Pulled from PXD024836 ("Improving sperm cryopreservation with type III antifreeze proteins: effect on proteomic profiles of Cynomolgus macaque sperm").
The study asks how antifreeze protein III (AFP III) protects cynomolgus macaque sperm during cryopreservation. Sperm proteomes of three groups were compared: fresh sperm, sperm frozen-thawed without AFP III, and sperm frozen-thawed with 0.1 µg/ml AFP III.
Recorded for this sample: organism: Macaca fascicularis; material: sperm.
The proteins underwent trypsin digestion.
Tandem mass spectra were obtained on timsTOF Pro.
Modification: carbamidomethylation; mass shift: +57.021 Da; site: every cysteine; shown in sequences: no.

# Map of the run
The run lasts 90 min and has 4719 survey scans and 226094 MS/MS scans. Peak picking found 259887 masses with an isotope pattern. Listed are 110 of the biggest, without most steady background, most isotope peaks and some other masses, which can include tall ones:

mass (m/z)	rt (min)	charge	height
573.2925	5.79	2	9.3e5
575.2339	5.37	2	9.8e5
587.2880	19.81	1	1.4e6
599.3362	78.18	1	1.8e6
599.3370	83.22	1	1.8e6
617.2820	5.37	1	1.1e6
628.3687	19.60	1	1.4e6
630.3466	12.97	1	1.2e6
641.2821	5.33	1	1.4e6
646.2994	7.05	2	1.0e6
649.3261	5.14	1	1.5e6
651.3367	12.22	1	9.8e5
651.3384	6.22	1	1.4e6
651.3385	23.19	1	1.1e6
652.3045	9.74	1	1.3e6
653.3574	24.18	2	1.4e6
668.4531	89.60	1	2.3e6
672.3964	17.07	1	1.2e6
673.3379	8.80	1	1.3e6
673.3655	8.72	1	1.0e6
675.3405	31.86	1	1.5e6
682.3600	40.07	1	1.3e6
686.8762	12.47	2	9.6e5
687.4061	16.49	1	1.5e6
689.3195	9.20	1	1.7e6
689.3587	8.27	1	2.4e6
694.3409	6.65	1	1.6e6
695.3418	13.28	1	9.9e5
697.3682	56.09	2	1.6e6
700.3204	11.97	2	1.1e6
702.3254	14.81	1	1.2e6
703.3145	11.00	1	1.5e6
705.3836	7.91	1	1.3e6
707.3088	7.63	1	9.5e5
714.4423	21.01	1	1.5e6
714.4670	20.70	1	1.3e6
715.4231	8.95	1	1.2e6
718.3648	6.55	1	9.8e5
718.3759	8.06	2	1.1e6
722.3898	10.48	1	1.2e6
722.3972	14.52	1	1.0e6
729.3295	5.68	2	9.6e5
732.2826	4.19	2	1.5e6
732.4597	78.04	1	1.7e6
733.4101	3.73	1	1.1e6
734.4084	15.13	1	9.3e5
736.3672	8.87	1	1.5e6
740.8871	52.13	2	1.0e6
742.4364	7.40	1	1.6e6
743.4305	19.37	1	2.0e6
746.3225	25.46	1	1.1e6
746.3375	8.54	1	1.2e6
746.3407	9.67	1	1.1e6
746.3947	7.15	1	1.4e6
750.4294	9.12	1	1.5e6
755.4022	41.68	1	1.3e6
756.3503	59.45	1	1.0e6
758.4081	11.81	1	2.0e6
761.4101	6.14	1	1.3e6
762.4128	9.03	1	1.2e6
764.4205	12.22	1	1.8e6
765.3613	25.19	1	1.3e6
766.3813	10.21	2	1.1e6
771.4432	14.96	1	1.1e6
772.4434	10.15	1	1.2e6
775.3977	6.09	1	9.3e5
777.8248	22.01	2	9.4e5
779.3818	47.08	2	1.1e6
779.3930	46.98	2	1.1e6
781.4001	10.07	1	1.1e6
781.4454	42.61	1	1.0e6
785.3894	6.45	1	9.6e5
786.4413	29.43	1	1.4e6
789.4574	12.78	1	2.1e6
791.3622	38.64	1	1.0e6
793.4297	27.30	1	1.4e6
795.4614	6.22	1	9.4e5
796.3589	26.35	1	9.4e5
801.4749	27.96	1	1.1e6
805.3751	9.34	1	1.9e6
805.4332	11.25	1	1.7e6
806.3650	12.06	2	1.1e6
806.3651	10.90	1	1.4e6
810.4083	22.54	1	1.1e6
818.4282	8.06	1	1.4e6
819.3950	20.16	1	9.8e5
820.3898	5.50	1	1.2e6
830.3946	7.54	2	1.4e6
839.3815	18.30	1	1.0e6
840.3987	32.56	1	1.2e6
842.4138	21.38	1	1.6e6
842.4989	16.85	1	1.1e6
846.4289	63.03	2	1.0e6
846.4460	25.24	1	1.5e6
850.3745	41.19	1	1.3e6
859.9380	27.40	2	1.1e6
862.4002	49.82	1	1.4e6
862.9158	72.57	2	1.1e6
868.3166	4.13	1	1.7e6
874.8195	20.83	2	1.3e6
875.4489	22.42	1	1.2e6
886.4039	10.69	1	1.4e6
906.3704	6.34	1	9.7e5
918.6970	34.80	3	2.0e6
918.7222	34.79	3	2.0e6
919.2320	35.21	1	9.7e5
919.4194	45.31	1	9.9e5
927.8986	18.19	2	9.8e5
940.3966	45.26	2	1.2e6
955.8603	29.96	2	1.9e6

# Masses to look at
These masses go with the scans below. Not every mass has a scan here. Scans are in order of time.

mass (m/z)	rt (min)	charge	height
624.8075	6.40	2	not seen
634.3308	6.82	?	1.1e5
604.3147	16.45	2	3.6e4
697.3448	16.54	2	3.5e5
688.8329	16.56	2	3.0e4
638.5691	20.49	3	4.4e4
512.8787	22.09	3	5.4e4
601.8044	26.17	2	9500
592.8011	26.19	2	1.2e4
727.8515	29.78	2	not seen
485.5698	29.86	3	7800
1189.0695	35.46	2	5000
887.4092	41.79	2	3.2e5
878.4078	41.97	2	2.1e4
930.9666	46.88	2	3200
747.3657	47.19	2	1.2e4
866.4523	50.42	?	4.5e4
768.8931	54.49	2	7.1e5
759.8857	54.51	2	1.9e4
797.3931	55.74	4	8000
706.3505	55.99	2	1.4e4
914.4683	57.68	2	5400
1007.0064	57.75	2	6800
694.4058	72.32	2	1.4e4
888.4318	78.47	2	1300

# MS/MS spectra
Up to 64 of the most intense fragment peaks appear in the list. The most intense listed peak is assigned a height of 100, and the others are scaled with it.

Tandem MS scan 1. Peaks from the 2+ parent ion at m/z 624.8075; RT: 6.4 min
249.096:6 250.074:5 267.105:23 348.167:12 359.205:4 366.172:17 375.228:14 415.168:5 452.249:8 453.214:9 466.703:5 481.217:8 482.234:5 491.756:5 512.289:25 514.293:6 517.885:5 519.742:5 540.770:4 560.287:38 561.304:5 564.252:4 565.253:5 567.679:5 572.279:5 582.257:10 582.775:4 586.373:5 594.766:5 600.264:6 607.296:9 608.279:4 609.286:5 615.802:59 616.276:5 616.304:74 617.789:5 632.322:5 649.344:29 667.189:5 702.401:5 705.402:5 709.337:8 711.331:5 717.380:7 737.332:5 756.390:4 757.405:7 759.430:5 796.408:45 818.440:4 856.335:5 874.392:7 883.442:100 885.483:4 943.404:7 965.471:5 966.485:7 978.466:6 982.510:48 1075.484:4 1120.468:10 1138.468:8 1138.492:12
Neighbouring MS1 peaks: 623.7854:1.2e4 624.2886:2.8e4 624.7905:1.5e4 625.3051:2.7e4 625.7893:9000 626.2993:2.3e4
Likeliest peptide: EHVSFHHSIR
Confidence in the match: 99%
Peak identities: 375.228 (y3), 512.289 (y4), 649.344 (y5), 796.408 (y6), 883.442 (y7), 982.510 (y8), 491.756 (y8^2), 560.287 (y9^2), 267.105 (b2), 366.172 (b3), 453.214 (b4), 600.264 (b5), 737.332 (b6), 874.392 (b7), 481.217 (b8^2), 632.322 (y5-NH3), 965.471 (y8-NH3), 249.096 (b2-H2O), 348.167 (b3-H2O), 582.257 (b5-H2O), 943.404 (b8-H2O), 572.279 (a5), 709.337 (a6), 615.802 (p-H2O^2), 616.304 (p-NH3^2)

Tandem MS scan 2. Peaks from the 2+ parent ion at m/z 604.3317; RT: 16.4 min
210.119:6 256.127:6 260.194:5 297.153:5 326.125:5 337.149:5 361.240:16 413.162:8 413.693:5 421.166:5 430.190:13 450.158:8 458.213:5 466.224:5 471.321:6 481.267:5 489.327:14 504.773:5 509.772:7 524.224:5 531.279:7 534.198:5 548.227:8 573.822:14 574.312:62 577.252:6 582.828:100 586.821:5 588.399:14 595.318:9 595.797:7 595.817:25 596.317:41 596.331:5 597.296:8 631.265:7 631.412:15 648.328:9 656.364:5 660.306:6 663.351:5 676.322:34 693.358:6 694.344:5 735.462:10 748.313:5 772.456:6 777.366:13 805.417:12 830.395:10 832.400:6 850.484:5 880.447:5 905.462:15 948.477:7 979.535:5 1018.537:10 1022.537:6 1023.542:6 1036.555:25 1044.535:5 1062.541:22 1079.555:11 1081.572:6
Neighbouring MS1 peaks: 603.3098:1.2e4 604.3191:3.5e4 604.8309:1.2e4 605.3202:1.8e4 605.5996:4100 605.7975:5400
Likeliest peptide: KGEDFVK[Carbamyl]TLK
Confidence in the match: 50%
Could also be: K[Carbamyl]GEDFVKTLK (35%); [Carbamyl]-KGEDFVKTLK (5%)
Positional isomers that this scan does not fully resolve.
Peak identities (first sequence): 260.194 (y2), 361.240 (y3), 631.412 (y5), 1022.537 (y8), 1079.555 (y9), 430.190 (b4), 577.252 (b5), 676.322 (b6), 948.477 (b8), 531.279 (b9^2), 1062.541 (y9-NH3), 297.153 (b3-H2O), 413.162 (b4-NH3), 830.395 (b7-NH3), 466.224 (b8-NH3^2), 1044.535 (b9-NH3), 648.328 (a6), 595.318 (p-H2O^2), 595.817 (p-NH3^2), 1023.542 (y8 iso1)

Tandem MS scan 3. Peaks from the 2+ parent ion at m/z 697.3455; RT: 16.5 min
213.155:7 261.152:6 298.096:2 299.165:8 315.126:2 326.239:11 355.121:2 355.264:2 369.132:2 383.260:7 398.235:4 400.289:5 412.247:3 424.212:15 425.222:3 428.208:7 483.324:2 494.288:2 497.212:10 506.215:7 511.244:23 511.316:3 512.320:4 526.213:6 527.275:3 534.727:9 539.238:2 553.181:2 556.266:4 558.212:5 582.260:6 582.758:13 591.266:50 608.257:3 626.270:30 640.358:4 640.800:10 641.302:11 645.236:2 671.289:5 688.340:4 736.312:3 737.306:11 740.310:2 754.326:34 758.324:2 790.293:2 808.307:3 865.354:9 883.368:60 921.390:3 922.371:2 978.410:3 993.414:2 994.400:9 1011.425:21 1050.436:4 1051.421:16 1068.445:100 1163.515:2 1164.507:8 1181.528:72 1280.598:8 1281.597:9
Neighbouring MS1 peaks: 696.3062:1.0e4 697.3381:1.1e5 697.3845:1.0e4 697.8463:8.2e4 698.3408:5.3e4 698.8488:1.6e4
Likeliest peptide: IVLGQEQDSYGGK
Confidence in the match: 99%
Peak identities: 261.152 (y3), 424.212 (y4), 511.244 (y5), 626.270 (y6), 754.326 (y7), 883.368 (y8), 1011.425 (y9), 506.215 (y9^2), 1068.445 (y10), 534.727 (y10^2), 1181.528 (y11), 591.266 (y11^2), 1280.598 (y12), 640.800 (y12^2), 213.155 (b2), 326.239 (b3), 383.260 (b4), 511.316 (b5), 640.358 (b6), 608.257 (y6-H2O), 736.312 (y7-H2O), 737.306 (y7-NH3), 865.354 (y8-H2O), 993.414 (y9-H2O), 994.400 (y9-NH3), 497.212 (y9-H2O^2), 1050.436 (y10-H2O), 1051.421 (y10-NH3), 526.213 (y10-NH3^2), 1163.515 (y11-H2O), 1164.507 (y11-NH3), 582.260 (y11-H2O^2), 582.758 (y11-NH3^2), 494.288 (b5-NH3), 355.264 (a4), 483.324 (a5), 688.340 (p-H2O^2), 299.165 (internal LGQ), 315.126 (internal GQE), 398.235 (internal VLGQ), 428.208 (internal LGQE), 641.302 (y12^2 iso1), 1281.597 (y12 iso1)

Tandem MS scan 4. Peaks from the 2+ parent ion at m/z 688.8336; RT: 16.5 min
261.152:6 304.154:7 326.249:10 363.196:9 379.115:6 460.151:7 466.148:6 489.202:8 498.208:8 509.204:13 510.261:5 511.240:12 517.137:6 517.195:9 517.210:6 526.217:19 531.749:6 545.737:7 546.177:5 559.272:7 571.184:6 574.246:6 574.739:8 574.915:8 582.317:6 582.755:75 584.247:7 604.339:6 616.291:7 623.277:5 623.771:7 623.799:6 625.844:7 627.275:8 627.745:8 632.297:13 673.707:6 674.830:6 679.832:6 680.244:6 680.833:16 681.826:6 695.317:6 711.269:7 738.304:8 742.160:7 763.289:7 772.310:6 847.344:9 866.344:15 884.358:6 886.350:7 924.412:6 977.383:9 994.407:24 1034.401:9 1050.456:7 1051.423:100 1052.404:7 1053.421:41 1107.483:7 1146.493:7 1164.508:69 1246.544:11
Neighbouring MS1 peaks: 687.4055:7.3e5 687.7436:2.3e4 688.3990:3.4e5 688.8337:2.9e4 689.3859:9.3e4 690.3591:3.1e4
Relative to scan 3, this peptide measures about 17.02 Da lighter. Shared peaks include scan 3's y3 and y5. Shifted by that mass, divided by the ion's charge: scan 3's y8 to 866.344, y9 to 994.407, y10 to 1051.423, y10^2 to 526.217, y11 to 1164.508.
Likeliest peptide: IVLGQEQ[Ammonia-loss]DSYGGK
Confidence in the match: 70%
Peak identities: 261.152 (y3), 511.240 (y5), 866.344 (y8), 994.407 (y9), 1051.423 (y10), 526.217 (y10^2), 1164.508 (y11), 582.755 (y11^2), 632.297 (y12^2), 977.383 (y9-NH3), 489.202 (y9-NH3^2), 1034.401 (y10-NH3), 517.210 (y10-H2O^2), 1146.493 (y11-H2O), 574.246 (y11-NH3^2), 1246.544 (y12-NH3), 623.277 (y12-H2O^2), 623.771 (y12-NH3^2), 679.832 (p-H2O^2)

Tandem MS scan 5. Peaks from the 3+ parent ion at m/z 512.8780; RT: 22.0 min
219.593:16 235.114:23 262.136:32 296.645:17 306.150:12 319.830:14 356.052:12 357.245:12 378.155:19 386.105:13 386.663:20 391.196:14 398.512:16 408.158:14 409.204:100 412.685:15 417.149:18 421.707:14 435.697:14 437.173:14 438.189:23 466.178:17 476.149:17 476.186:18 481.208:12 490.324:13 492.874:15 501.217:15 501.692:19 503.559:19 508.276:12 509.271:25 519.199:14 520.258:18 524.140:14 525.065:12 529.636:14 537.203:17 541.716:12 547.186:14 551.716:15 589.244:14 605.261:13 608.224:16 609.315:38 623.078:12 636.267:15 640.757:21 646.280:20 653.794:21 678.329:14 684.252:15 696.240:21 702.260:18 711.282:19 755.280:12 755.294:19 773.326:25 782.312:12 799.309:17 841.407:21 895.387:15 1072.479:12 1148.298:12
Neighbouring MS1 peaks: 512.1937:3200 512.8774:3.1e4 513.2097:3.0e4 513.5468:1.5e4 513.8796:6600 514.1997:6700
Likeliest peptide: DDPHACYS[Dehydrated]TVFDK
Confidence in the match: 80%
Could also be: DDPHACYST[Dehydrated]VFDK (10%)
Positional isomers that this scan does not fully resolve.
Peak identities (first sequence): 262.136 (y2), 409.204 (y3), 508.276 (y4), 609.315 (y5), 678.329 (y6), 841.407 (y7), 501.217 (y8^2), 1072.479 (y9), 605.261 (y10^2), 653.794 (y11^2), 696.240 (b6), 391.196 (y3-H2O), 296.645 (y5-NH3^2), 412.685 (y7-NH3^2)

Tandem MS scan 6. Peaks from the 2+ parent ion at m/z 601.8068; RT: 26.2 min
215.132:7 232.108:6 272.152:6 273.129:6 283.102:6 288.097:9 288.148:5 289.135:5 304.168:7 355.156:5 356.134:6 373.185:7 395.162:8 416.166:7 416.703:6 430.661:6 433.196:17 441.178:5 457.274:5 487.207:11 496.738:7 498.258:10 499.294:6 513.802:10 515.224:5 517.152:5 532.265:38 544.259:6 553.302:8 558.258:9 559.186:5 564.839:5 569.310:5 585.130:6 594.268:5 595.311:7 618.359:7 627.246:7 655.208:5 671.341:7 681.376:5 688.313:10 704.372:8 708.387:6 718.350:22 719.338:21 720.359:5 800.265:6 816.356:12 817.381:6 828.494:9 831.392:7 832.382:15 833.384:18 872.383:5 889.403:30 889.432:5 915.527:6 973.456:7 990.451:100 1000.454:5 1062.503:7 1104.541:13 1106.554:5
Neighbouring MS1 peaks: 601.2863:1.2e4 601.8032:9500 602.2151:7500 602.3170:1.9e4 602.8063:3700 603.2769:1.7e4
Likeliest peptide: VLTGNWVEER
Confidence in the match: 99%
Peak identities: 433.196 (y3), 532.265 (y4), 832.382 (y6), 889.403 (y7), 990.451 (y8), 671.341 (b6), 416.166 (y3-NH3), 872.383 (y7-NH3)

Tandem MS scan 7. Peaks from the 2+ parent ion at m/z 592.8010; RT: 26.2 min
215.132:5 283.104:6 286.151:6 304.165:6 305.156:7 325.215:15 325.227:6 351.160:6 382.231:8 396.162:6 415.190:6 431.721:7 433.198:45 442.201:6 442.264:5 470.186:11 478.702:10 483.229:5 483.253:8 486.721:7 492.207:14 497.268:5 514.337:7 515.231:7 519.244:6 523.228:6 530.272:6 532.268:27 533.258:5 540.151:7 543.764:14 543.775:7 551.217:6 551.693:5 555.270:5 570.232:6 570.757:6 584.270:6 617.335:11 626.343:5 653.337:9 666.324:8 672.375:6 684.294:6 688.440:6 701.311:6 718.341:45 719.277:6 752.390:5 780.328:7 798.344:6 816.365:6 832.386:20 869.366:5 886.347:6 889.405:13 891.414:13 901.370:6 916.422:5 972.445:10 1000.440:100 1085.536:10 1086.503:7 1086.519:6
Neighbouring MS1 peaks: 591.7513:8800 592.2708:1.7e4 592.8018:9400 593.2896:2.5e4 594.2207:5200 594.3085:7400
Relative to scan 6, the neutral mass is about 18.01 Da lighter. Shared peaks include that scan's y3, y4, y6 and y7. Moved by the same mass: that scan's b6 to 653.337, y8 to 972.445.
Likeliest peptide: VLT[Dehydrated]GNWVEER
Confidence in the match: 90%
Peak identities: 304.165 (y2), 433.198 (y3), 532.268 (y4), 718.341 (y5), 832.386 (y6), 889.405 (y7), 972.445 (y8), 486.721 (y8^2), 1085.536 (y9), 653.337 (b6), 752.390 (b7), 286.151 (y2-H2O), 415.190 (y3-H2O), 515.231 (y4-NH3), 701.311 (y5-NH3), 351.160 (y5-NH3^2)

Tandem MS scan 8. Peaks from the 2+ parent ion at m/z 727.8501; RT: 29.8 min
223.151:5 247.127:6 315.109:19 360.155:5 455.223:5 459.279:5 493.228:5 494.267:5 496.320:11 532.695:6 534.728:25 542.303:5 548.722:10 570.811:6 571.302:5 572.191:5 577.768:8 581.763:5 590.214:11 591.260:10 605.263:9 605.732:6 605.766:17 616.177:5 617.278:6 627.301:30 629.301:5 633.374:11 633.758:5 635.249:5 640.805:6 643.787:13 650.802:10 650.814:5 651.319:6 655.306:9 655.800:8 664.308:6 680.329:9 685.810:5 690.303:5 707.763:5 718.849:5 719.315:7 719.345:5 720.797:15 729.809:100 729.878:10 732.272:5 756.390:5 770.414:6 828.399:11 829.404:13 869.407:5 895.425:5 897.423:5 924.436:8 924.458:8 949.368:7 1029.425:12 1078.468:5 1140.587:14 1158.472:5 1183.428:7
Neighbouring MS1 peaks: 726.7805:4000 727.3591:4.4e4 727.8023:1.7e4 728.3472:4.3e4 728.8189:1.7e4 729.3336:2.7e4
Likeliest peptide: PGCPCLHHHIVK
Confidence in the match: 99%
Peak identities: 496.320 (y4), 633.374 (y5), 1140.587 (y9), 570.811 (y9^2), 650.814 (y10^2), 315.109 (b3), 572.191 (b5), 548.722 (b9^2), 605.263 (b10^2), 718.849 (p-H2O^2), 719.345 (p-NH3^2), 651.319 (y10^2 iso1)

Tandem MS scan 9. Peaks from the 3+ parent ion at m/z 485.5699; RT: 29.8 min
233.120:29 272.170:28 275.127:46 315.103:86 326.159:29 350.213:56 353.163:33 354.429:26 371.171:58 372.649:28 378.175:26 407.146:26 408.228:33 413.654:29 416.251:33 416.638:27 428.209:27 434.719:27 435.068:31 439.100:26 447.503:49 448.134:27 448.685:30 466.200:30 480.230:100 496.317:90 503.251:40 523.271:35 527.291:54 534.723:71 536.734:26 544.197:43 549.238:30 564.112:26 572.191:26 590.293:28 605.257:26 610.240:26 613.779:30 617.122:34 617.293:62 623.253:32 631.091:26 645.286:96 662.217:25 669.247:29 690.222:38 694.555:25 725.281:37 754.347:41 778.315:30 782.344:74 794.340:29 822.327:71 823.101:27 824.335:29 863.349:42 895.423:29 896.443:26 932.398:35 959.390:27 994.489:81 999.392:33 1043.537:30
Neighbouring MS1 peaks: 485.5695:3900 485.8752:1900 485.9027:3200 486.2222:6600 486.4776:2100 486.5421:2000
Likeliest peptide: PGCPCLHHHIVK
Confidence in the match: 40%
Peak identities: 496.317 (y4), 1043.537 (y8), 315.103 (b3), 572.191 (b5), 822.327 (b7), 959.390 (b8), 605.257 (b10^2)

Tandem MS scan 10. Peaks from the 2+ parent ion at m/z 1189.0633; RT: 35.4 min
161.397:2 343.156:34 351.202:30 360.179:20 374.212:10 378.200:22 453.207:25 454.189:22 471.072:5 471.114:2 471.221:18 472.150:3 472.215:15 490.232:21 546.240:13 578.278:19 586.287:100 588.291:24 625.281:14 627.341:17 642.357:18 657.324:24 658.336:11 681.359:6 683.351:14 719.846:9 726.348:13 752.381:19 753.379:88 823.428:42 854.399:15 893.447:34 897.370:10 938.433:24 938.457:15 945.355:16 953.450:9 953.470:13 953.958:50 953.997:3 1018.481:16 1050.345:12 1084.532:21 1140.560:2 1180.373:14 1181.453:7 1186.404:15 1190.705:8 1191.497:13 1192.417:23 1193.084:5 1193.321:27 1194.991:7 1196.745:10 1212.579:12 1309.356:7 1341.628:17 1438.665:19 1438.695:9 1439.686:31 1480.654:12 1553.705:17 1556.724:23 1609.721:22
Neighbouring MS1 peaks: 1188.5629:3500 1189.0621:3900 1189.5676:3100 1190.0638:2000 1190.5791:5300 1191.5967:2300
Likeliest peptide: DQVQPLAADPEEGQQIAPDAQR via the M+1 peak
Confidence in the match: 99%
Peak identities: 374.212 (y3), 586.287 (y5), 657.324 (y6), 1212.579 (y11), 1341.628 (y12), 1438.695 (y13), 719.846 (y13^2), 1553.705 (y14), 953.470 (y18^2), 343.156 (b3), 471.221 (b4), 681.359 (b6), 752.381 (b7), 823.428 (b8), 938.457 (b9), 472.215 (y4-NH3), 753.379 (y7-NH3), 453.207 (b4-H2O), 454.189 (b4-NH3), 1018.481 (b10-NH3), 1439.686 (y13 iso1)

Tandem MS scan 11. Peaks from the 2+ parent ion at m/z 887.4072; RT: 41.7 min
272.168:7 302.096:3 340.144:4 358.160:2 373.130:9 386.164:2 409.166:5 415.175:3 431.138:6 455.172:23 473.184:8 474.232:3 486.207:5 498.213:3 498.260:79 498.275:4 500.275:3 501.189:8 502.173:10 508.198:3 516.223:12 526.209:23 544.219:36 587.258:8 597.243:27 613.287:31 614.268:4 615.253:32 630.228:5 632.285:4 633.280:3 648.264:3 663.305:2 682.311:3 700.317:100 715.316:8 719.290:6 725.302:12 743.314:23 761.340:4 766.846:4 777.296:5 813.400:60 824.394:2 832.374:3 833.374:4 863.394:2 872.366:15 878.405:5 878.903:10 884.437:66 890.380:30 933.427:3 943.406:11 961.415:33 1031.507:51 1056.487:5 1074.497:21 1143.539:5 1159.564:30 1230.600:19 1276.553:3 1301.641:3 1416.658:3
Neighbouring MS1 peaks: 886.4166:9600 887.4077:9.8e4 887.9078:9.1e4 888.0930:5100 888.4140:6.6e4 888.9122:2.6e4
Likeliest peptide: EIDDAAQFAISDPEPR
Confidence in the match: 99%
Peak identities: 272.168 (y2), 498.260 (y4), 613.287 (y5), 700.317 (y6), 813.400 (y7), 884.437 (y8), 1031.507 (y9), 1159.564 (y10), 1230.600 (y11), 1301.641 (y12), 1416.658 (y13), 358.160 (b3), 473.184 (b4), 544.219 (b5), 615.253 (b6), 743.314 (b7), 890.380 (b8), 961.415 (b9), 1074.497 (b10), 1276.553 (b12), 682.311 (y6-H2O), 340.144 (b3-H2O), 455.172 (b4-H2O), 526.209 (b5-H2O), 597.243 (b6-H2O), 725.302 (b7-H2O), 872.366 (b8-H2O), 943.406 (b9-H2O), 1056.487 (b10-H2O), 516.223 (a5), 587.258 (a6), 715.316 (a7), 933.427 (a9), 878.405 (p-H2O^2), 878.903 (p-NH3^2), 302.096 (internal DDA), 373.130 (internal DDAA), 386.164 (internal DAAQ), 415.175 (internal IDDA)

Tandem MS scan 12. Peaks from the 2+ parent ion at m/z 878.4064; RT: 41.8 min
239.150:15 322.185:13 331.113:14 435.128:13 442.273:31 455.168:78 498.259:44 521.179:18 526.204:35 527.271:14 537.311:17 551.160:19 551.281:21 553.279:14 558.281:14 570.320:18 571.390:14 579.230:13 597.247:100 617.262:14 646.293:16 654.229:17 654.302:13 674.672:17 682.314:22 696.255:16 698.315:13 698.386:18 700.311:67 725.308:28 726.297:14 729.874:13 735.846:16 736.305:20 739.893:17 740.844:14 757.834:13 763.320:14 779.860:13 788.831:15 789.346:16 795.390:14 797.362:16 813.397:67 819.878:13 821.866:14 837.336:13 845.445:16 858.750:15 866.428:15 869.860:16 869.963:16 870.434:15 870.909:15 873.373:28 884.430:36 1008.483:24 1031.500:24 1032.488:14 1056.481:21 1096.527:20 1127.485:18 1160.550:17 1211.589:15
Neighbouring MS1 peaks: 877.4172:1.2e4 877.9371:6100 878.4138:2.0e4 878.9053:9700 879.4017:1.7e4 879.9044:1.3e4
Likeliest peptide: [Glu->pyro-Glu]-EIDDAAQFAISDPEPR
Confidence in the match: 40%
Peak identities: 498.259 (y4), 700.311 (y6), 813.397 (y7), 884.430 (y8), 1031.500 (y9), 455.168 (b4), 526.204 (b5), 597.247 (b6), 725.308 (b7), 1056.481 (b10), 682.314 (y6-H2O), 795.390 (y7-H2O), 866.428 (y8-H2O), 757.834 (y14-NH3^2), 579.230 (b6-H2O)

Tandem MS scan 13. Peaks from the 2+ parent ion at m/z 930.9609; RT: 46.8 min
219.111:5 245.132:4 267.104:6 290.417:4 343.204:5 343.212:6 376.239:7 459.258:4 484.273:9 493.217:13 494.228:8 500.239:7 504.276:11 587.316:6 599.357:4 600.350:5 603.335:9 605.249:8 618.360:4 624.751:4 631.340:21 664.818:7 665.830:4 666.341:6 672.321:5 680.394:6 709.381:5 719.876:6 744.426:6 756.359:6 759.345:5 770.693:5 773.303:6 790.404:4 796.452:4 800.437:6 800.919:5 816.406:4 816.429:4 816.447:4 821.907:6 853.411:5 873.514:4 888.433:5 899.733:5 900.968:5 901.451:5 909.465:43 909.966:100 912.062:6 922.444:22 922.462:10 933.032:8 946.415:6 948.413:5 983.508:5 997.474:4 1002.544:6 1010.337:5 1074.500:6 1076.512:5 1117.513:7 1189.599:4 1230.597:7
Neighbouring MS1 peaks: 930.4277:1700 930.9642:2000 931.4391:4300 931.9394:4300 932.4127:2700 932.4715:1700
Likeliest peptide: AFALEVIK[Carbamyl]STHQCWK
Confidence in the match: 40%
Peak identities: 493.217 (y3), 946.415 (y7), 1117.513 (y8), 1230.597 (y9), 821.907 (y13^2), 219.111 (b2), 631.340 (b6), 744.426 (b7), 1002.544 (b9), 756.359 (b13-NH3^2), 922.462 (p-NH3^2)

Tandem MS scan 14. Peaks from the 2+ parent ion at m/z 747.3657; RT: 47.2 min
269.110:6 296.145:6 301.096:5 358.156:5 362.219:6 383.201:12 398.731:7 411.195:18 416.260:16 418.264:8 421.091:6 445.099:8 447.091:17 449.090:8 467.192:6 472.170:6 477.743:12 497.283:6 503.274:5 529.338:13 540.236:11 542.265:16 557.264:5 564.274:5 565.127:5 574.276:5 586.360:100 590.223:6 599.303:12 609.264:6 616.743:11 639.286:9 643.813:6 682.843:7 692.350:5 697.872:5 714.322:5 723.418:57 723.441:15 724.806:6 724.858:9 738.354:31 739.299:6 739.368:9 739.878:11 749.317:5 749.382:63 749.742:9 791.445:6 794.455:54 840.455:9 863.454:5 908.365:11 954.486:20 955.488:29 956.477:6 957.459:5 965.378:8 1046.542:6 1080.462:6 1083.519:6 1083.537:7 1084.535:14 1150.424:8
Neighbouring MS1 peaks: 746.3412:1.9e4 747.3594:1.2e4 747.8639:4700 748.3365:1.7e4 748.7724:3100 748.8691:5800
Likeliest peptide: [Glu->pyro-Glu]-EWIECAHGIGAIR
Confidence in the match: 55%
Peak identities: 416.260 (y4), 529.338 (y5), 586.360 (y6), 723.418 (y7), 362.219 (y7^2), 794.455 (y8), 954.486 (y9), 477.743 (y9^2), 1083.537 (y10), 542.265 (y10^2), 411.195 (b3), 540.236 (b4), 908.365 (b7), 965.378 (b8), 682.843 (y12-H2O^2), 383.201 (a3), 738.354 (p-H2O^2)

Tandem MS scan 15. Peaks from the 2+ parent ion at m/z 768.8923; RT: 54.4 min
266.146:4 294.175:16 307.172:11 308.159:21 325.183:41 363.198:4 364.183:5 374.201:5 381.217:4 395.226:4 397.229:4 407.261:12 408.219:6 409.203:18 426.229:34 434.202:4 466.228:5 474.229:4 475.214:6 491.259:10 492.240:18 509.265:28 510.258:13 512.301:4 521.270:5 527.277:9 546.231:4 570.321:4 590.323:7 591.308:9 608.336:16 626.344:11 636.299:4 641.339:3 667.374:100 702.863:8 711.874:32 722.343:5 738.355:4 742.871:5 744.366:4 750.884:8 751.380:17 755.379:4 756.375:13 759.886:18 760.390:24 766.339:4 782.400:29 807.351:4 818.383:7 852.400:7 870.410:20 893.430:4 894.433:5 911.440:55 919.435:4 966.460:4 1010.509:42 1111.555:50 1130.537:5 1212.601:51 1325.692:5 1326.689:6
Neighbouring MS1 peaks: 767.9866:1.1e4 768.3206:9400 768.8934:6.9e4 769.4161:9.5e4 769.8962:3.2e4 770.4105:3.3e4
Likeliest peptide: NPLTTVEDPYLFK
Confidence in the match: 99%
Peak identities: 294.175 (y2), 407.261 (y3), 570.321 (y4), 667.374 (y5), 782.400 (y6), 911.440 (y7), 1010.509 (y8), 1111.555 (y9), 1212.601 (y10), 1325.692 (y11), 711.874 (y12^2), 325.183 (b3), 426.229 (b4), 527.277 (b5), 626.344 (b6), 755.379 (b7), 870.410 (b8), 893.430 (y7-H2O), 702.863 (y12-H2O^2), 307.172 (b3-H2O), 308.159 (b3-NH3), 408.219 (b4-H2O), 409.203 (b4-NH3), 509.265 (b5-H2O), 608.336 (b6-H2O), 738.355 (b7-NH3), 852.400 (b8-H2O), 759.886 (p-H2O^2), 374.201 (internal PYL), 512.301 (internal PLTTV), 521.270 (internal PYLF), 641.339 (internal PLTTVE), 760.390 (p-H2O^2 iso1), 1326.689 (y11 iso1)

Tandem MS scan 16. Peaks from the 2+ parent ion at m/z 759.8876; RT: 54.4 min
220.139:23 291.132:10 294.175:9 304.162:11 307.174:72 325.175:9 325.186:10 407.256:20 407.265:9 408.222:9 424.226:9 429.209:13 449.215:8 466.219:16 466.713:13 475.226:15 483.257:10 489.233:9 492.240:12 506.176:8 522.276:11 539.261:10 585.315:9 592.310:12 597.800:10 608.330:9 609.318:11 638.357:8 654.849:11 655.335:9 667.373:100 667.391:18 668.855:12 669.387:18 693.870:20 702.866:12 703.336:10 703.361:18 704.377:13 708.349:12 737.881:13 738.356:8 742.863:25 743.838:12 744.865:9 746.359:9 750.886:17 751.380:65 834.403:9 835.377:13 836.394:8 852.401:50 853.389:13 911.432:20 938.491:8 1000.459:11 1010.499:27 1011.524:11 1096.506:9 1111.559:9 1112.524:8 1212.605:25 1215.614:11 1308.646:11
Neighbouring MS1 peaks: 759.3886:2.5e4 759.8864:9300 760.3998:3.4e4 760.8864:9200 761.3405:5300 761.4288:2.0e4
Likeliest peptide: NPLT[Dehydrated]TVEDPYLFK
Confidence in the match: 40%
Peak identities: 294.175 (y2), 407.265 (y3), 667.373 (y5), 911.432 (y7), 1010.499 (y8), 1111.559 (y9), 597.800 (y10^2), 702.866 (y12^2), 325.186 (b3), 408.222 (b4), 608.330 (b6), 852.401 (b8), 1112.524 (b10), 693.870 (y12-H2O^2), 307.174 (b3-H2O), 492.240 (b5-NH3), 834.403 (b8-H2O), 835.377 (b8-NH3), 750.886 (p-H2O^2), 751.380 (p-NH3^2), 489.233 (internal DPYL)

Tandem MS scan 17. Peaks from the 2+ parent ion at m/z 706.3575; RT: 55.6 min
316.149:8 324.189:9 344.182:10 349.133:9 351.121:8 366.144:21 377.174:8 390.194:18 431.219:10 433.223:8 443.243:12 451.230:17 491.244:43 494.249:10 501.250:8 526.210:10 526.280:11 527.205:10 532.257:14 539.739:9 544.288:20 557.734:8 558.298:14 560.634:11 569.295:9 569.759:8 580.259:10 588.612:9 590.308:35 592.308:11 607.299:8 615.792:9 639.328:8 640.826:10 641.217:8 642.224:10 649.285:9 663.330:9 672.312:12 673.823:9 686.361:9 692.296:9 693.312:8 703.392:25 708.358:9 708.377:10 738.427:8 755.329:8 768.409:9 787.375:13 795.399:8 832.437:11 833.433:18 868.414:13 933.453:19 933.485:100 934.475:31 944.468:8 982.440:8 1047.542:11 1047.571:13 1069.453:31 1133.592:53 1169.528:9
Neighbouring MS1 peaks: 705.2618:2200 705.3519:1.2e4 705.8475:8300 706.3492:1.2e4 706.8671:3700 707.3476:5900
Likeliest peptide: MFSITEIVTNEK
Confidence in the match: 99%
Peak identities: 390.194 (y3), 491.244 (y4), 590.308 (y5), 703.392 (y6), 832.437 (y7), 933.485 (y8), 1133.592 (y10), 366.144 (b3), 686.361 (y6-NH3), 558.298 (y10-H2O^2), 443.243 (internal TEIV)

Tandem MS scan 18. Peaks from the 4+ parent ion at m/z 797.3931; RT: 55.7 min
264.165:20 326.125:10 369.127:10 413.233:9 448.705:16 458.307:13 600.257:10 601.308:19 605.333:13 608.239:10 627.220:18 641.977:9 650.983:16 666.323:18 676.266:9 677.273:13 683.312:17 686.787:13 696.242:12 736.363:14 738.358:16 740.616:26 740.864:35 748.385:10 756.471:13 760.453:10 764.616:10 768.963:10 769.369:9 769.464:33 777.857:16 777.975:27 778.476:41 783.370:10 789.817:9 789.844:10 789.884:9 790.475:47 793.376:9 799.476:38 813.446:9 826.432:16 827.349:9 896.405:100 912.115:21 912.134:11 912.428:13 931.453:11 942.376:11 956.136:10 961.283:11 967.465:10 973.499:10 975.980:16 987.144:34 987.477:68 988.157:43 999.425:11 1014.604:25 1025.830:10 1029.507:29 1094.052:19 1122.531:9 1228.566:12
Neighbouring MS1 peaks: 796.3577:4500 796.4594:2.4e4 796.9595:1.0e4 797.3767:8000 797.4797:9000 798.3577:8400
Likeliest peptide: LNPEWFDVKPTVGEVTLN[Deamidated]HLPAQACGHR
Confidence in the match: 50%
Peak identities: 600.257 (y5), 896.405 (y8), 448.705 (y8^2), 738.358 (y13^2), 1029.507 (y19^2), 987.144 (y26^3), 769.369 (b6-H2O), 987.477 (y26^3 iso1)

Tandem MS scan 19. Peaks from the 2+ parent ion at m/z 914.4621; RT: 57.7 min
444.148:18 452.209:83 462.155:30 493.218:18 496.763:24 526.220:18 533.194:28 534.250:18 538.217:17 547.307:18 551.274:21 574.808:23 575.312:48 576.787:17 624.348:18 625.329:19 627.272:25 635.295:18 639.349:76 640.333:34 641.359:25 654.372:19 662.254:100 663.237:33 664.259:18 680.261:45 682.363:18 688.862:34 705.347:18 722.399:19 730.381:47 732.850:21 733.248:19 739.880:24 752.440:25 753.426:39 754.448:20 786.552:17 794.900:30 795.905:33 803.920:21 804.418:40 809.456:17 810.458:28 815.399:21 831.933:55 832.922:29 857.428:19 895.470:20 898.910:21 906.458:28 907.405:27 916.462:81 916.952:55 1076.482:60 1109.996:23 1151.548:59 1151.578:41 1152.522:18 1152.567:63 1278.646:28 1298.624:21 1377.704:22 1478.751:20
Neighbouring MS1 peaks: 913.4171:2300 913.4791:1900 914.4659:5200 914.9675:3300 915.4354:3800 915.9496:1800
Likeliest peptide: VVGFHVLGPNAGEVTQGF
Confidence in the match: 90%
Peak identities: 452.209 (y4), 551.274 (y5), 1076.482 (y11), 815.399 (y16^2), 639.349 (b6), 752.440 (b7), 809.456 (b8), 574.808 (b12^2), 688.862 (b14^2), 831.933 (b17^2), 534.250 (y5-NH3), 730.381 (b15-H2O^2), 794.900 (b16-NH3^2)

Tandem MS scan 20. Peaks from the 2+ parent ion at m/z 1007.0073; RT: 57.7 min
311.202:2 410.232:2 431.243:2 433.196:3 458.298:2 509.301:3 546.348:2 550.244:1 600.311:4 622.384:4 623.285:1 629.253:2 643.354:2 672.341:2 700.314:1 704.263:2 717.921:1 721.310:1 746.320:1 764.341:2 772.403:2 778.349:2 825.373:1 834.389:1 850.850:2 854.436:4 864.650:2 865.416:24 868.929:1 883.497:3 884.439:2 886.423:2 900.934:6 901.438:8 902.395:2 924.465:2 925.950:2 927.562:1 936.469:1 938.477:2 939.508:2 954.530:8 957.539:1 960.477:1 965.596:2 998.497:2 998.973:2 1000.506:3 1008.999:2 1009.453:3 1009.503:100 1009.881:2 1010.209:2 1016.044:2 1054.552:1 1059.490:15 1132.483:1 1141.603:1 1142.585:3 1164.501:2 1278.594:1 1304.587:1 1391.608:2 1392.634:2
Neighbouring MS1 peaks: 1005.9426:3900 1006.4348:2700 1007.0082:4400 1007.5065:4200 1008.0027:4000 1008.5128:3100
Likeliest peptide: VLAPQINFAPEIASEEER
Confidence in the match: 90%
Peak identities: 433.196 (y3), 1059.490 (y9), 1391.608 (y12), 865.416 (y15^2), 900.934 (y16^2), 509.301 (b5), 622.384 (b6), 883.497 (b8), 954.530 (b9), 998.497 (p-NH3^2), 410.232 (internal LAPQ), 600.311 (internal PQINF), 901.438 (y16^2 iso1)

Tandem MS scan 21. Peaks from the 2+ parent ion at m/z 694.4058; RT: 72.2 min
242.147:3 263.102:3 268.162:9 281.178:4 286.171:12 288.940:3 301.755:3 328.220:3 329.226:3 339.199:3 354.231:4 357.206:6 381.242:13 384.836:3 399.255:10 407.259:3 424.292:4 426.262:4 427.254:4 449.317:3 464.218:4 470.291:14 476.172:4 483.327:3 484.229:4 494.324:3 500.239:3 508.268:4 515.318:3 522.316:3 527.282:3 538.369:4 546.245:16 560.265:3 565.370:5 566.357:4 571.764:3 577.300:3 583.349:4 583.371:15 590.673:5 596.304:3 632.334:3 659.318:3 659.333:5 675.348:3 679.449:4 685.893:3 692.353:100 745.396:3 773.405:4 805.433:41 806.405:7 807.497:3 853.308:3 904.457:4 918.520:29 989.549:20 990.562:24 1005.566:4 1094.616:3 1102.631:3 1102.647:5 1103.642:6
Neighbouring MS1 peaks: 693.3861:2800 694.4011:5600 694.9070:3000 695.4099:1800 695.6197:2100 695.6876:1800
Likeliest peptide: AITLALLPSDFVK
Confidence in the match: 99%
Peak identities: 508.268 (y4), 692.353 (y6), 805.433 (y7), 918.520 (y8), 989.549 (y9), 1102.647 (y10), 286.171 (b3), 399.255 (b4), 470.291 (b5), 583.371 (b6), 268.162 (b3-H2O), 381.242 (b4-H2O), 565.370 (b6-H2O), 685.893 (p-NH3^2), 328.220 (internal ITL), 546.245 (internal PSDFV), 1103.642 (y10 iso1)

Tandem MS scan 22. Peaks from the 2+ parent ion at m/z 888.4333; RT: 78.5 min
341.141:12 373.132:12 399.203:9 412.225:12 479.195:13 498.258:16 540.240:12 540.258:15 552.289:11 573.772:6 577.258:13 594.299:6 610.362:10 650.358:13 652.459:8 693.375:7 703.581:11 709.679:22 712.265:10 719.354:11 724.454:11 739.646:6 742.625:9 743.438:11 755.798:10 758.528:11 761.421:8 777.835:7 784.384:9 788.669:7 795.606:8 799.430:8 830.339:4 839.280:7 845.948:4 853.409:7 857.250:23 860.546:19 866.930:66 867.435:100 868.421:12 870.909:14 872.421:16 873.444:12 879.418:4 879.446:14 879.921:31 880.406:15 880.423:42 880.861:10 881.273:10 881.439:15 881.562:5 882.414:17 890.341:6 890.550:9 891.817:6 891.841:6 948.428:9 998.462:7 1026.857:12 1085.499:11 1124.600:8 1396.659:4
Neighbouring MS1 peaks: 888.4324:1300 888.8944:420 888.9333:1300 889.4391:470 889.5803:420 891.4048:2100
Likeliest peptide: HAK[Carbamyl]DVVSDLIDSFMR
Confidence in the match: 40%
Peak identities: 540.258 (y4), 881.439 (y7), 1396.659 (y12), 784.384 (y13^2), 594.299 (b5), 693.375 (b6), 577.258 (b5-NH3), 552.289 (b10-H2O^2), 879.446 (p-H2O^2), 879.921 (p-NH3^2), 880.423 (p-NH3^2 iso1)

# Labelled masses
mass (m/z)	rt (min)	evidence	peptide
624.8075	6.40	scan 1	EHVSFHHSIR
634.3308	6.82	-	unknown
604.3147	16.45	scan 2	KGEDFVK[Carbamyl]TLK (site uncertain)
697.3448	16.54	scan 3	IVLGQEQDSYGGK
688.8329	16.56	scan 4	IVLGQEQ[Ammonia-loss]DSYGGK (uncertain)
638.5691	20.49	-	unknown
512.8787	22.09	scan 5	DDPHACYS[Dehydrated]TVFDK (site uncertain)
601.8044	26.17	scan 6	VLTGNWVEER
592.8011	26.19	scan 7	VLT[Dehydrated]GNWVEER
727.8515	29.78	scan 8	PGCPCLHHHIVK
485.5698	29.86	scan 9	PGCPCLHHHIVK (only a guess)
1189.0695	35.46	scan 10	DQVQPLAADPEEGQQIAPDAQR via the M+1 peak
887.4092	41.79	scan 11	EIDDAAQFAISDPEPR
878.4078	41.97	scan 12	[Glu->pyro-Glu]-EIDDAAQFAISDPEPR (only a guess)
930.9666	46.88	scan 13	AFALEVIK[Carbamyl]STHQCWK (only a guess)
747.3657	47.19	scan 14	[Glu->pyro-Glu]-EWIECAHGIGAIR (uncertain)
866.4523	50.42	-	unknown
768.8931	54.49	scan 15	NPLTTVEDPYLFK
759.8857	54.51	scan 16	NPLT[Dehydrated]TVEDPYLFK (only a guess)
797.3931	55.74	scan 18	LNPEWFDVKPTVGEVTLN[Deamidated]HLPAQACGHR (uncertain)
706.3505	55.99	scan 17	MFSITEIVTNEK
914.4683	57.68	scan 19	VVGFHVLGPNAGEVTQGF
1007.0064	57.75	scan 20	VLAPQINFAPEIASEEER
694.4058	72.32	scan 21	AITLALLPSDFVK
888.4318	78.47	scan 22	HAK[Carbamyl]DVVSDLIDSFMR (only a guess)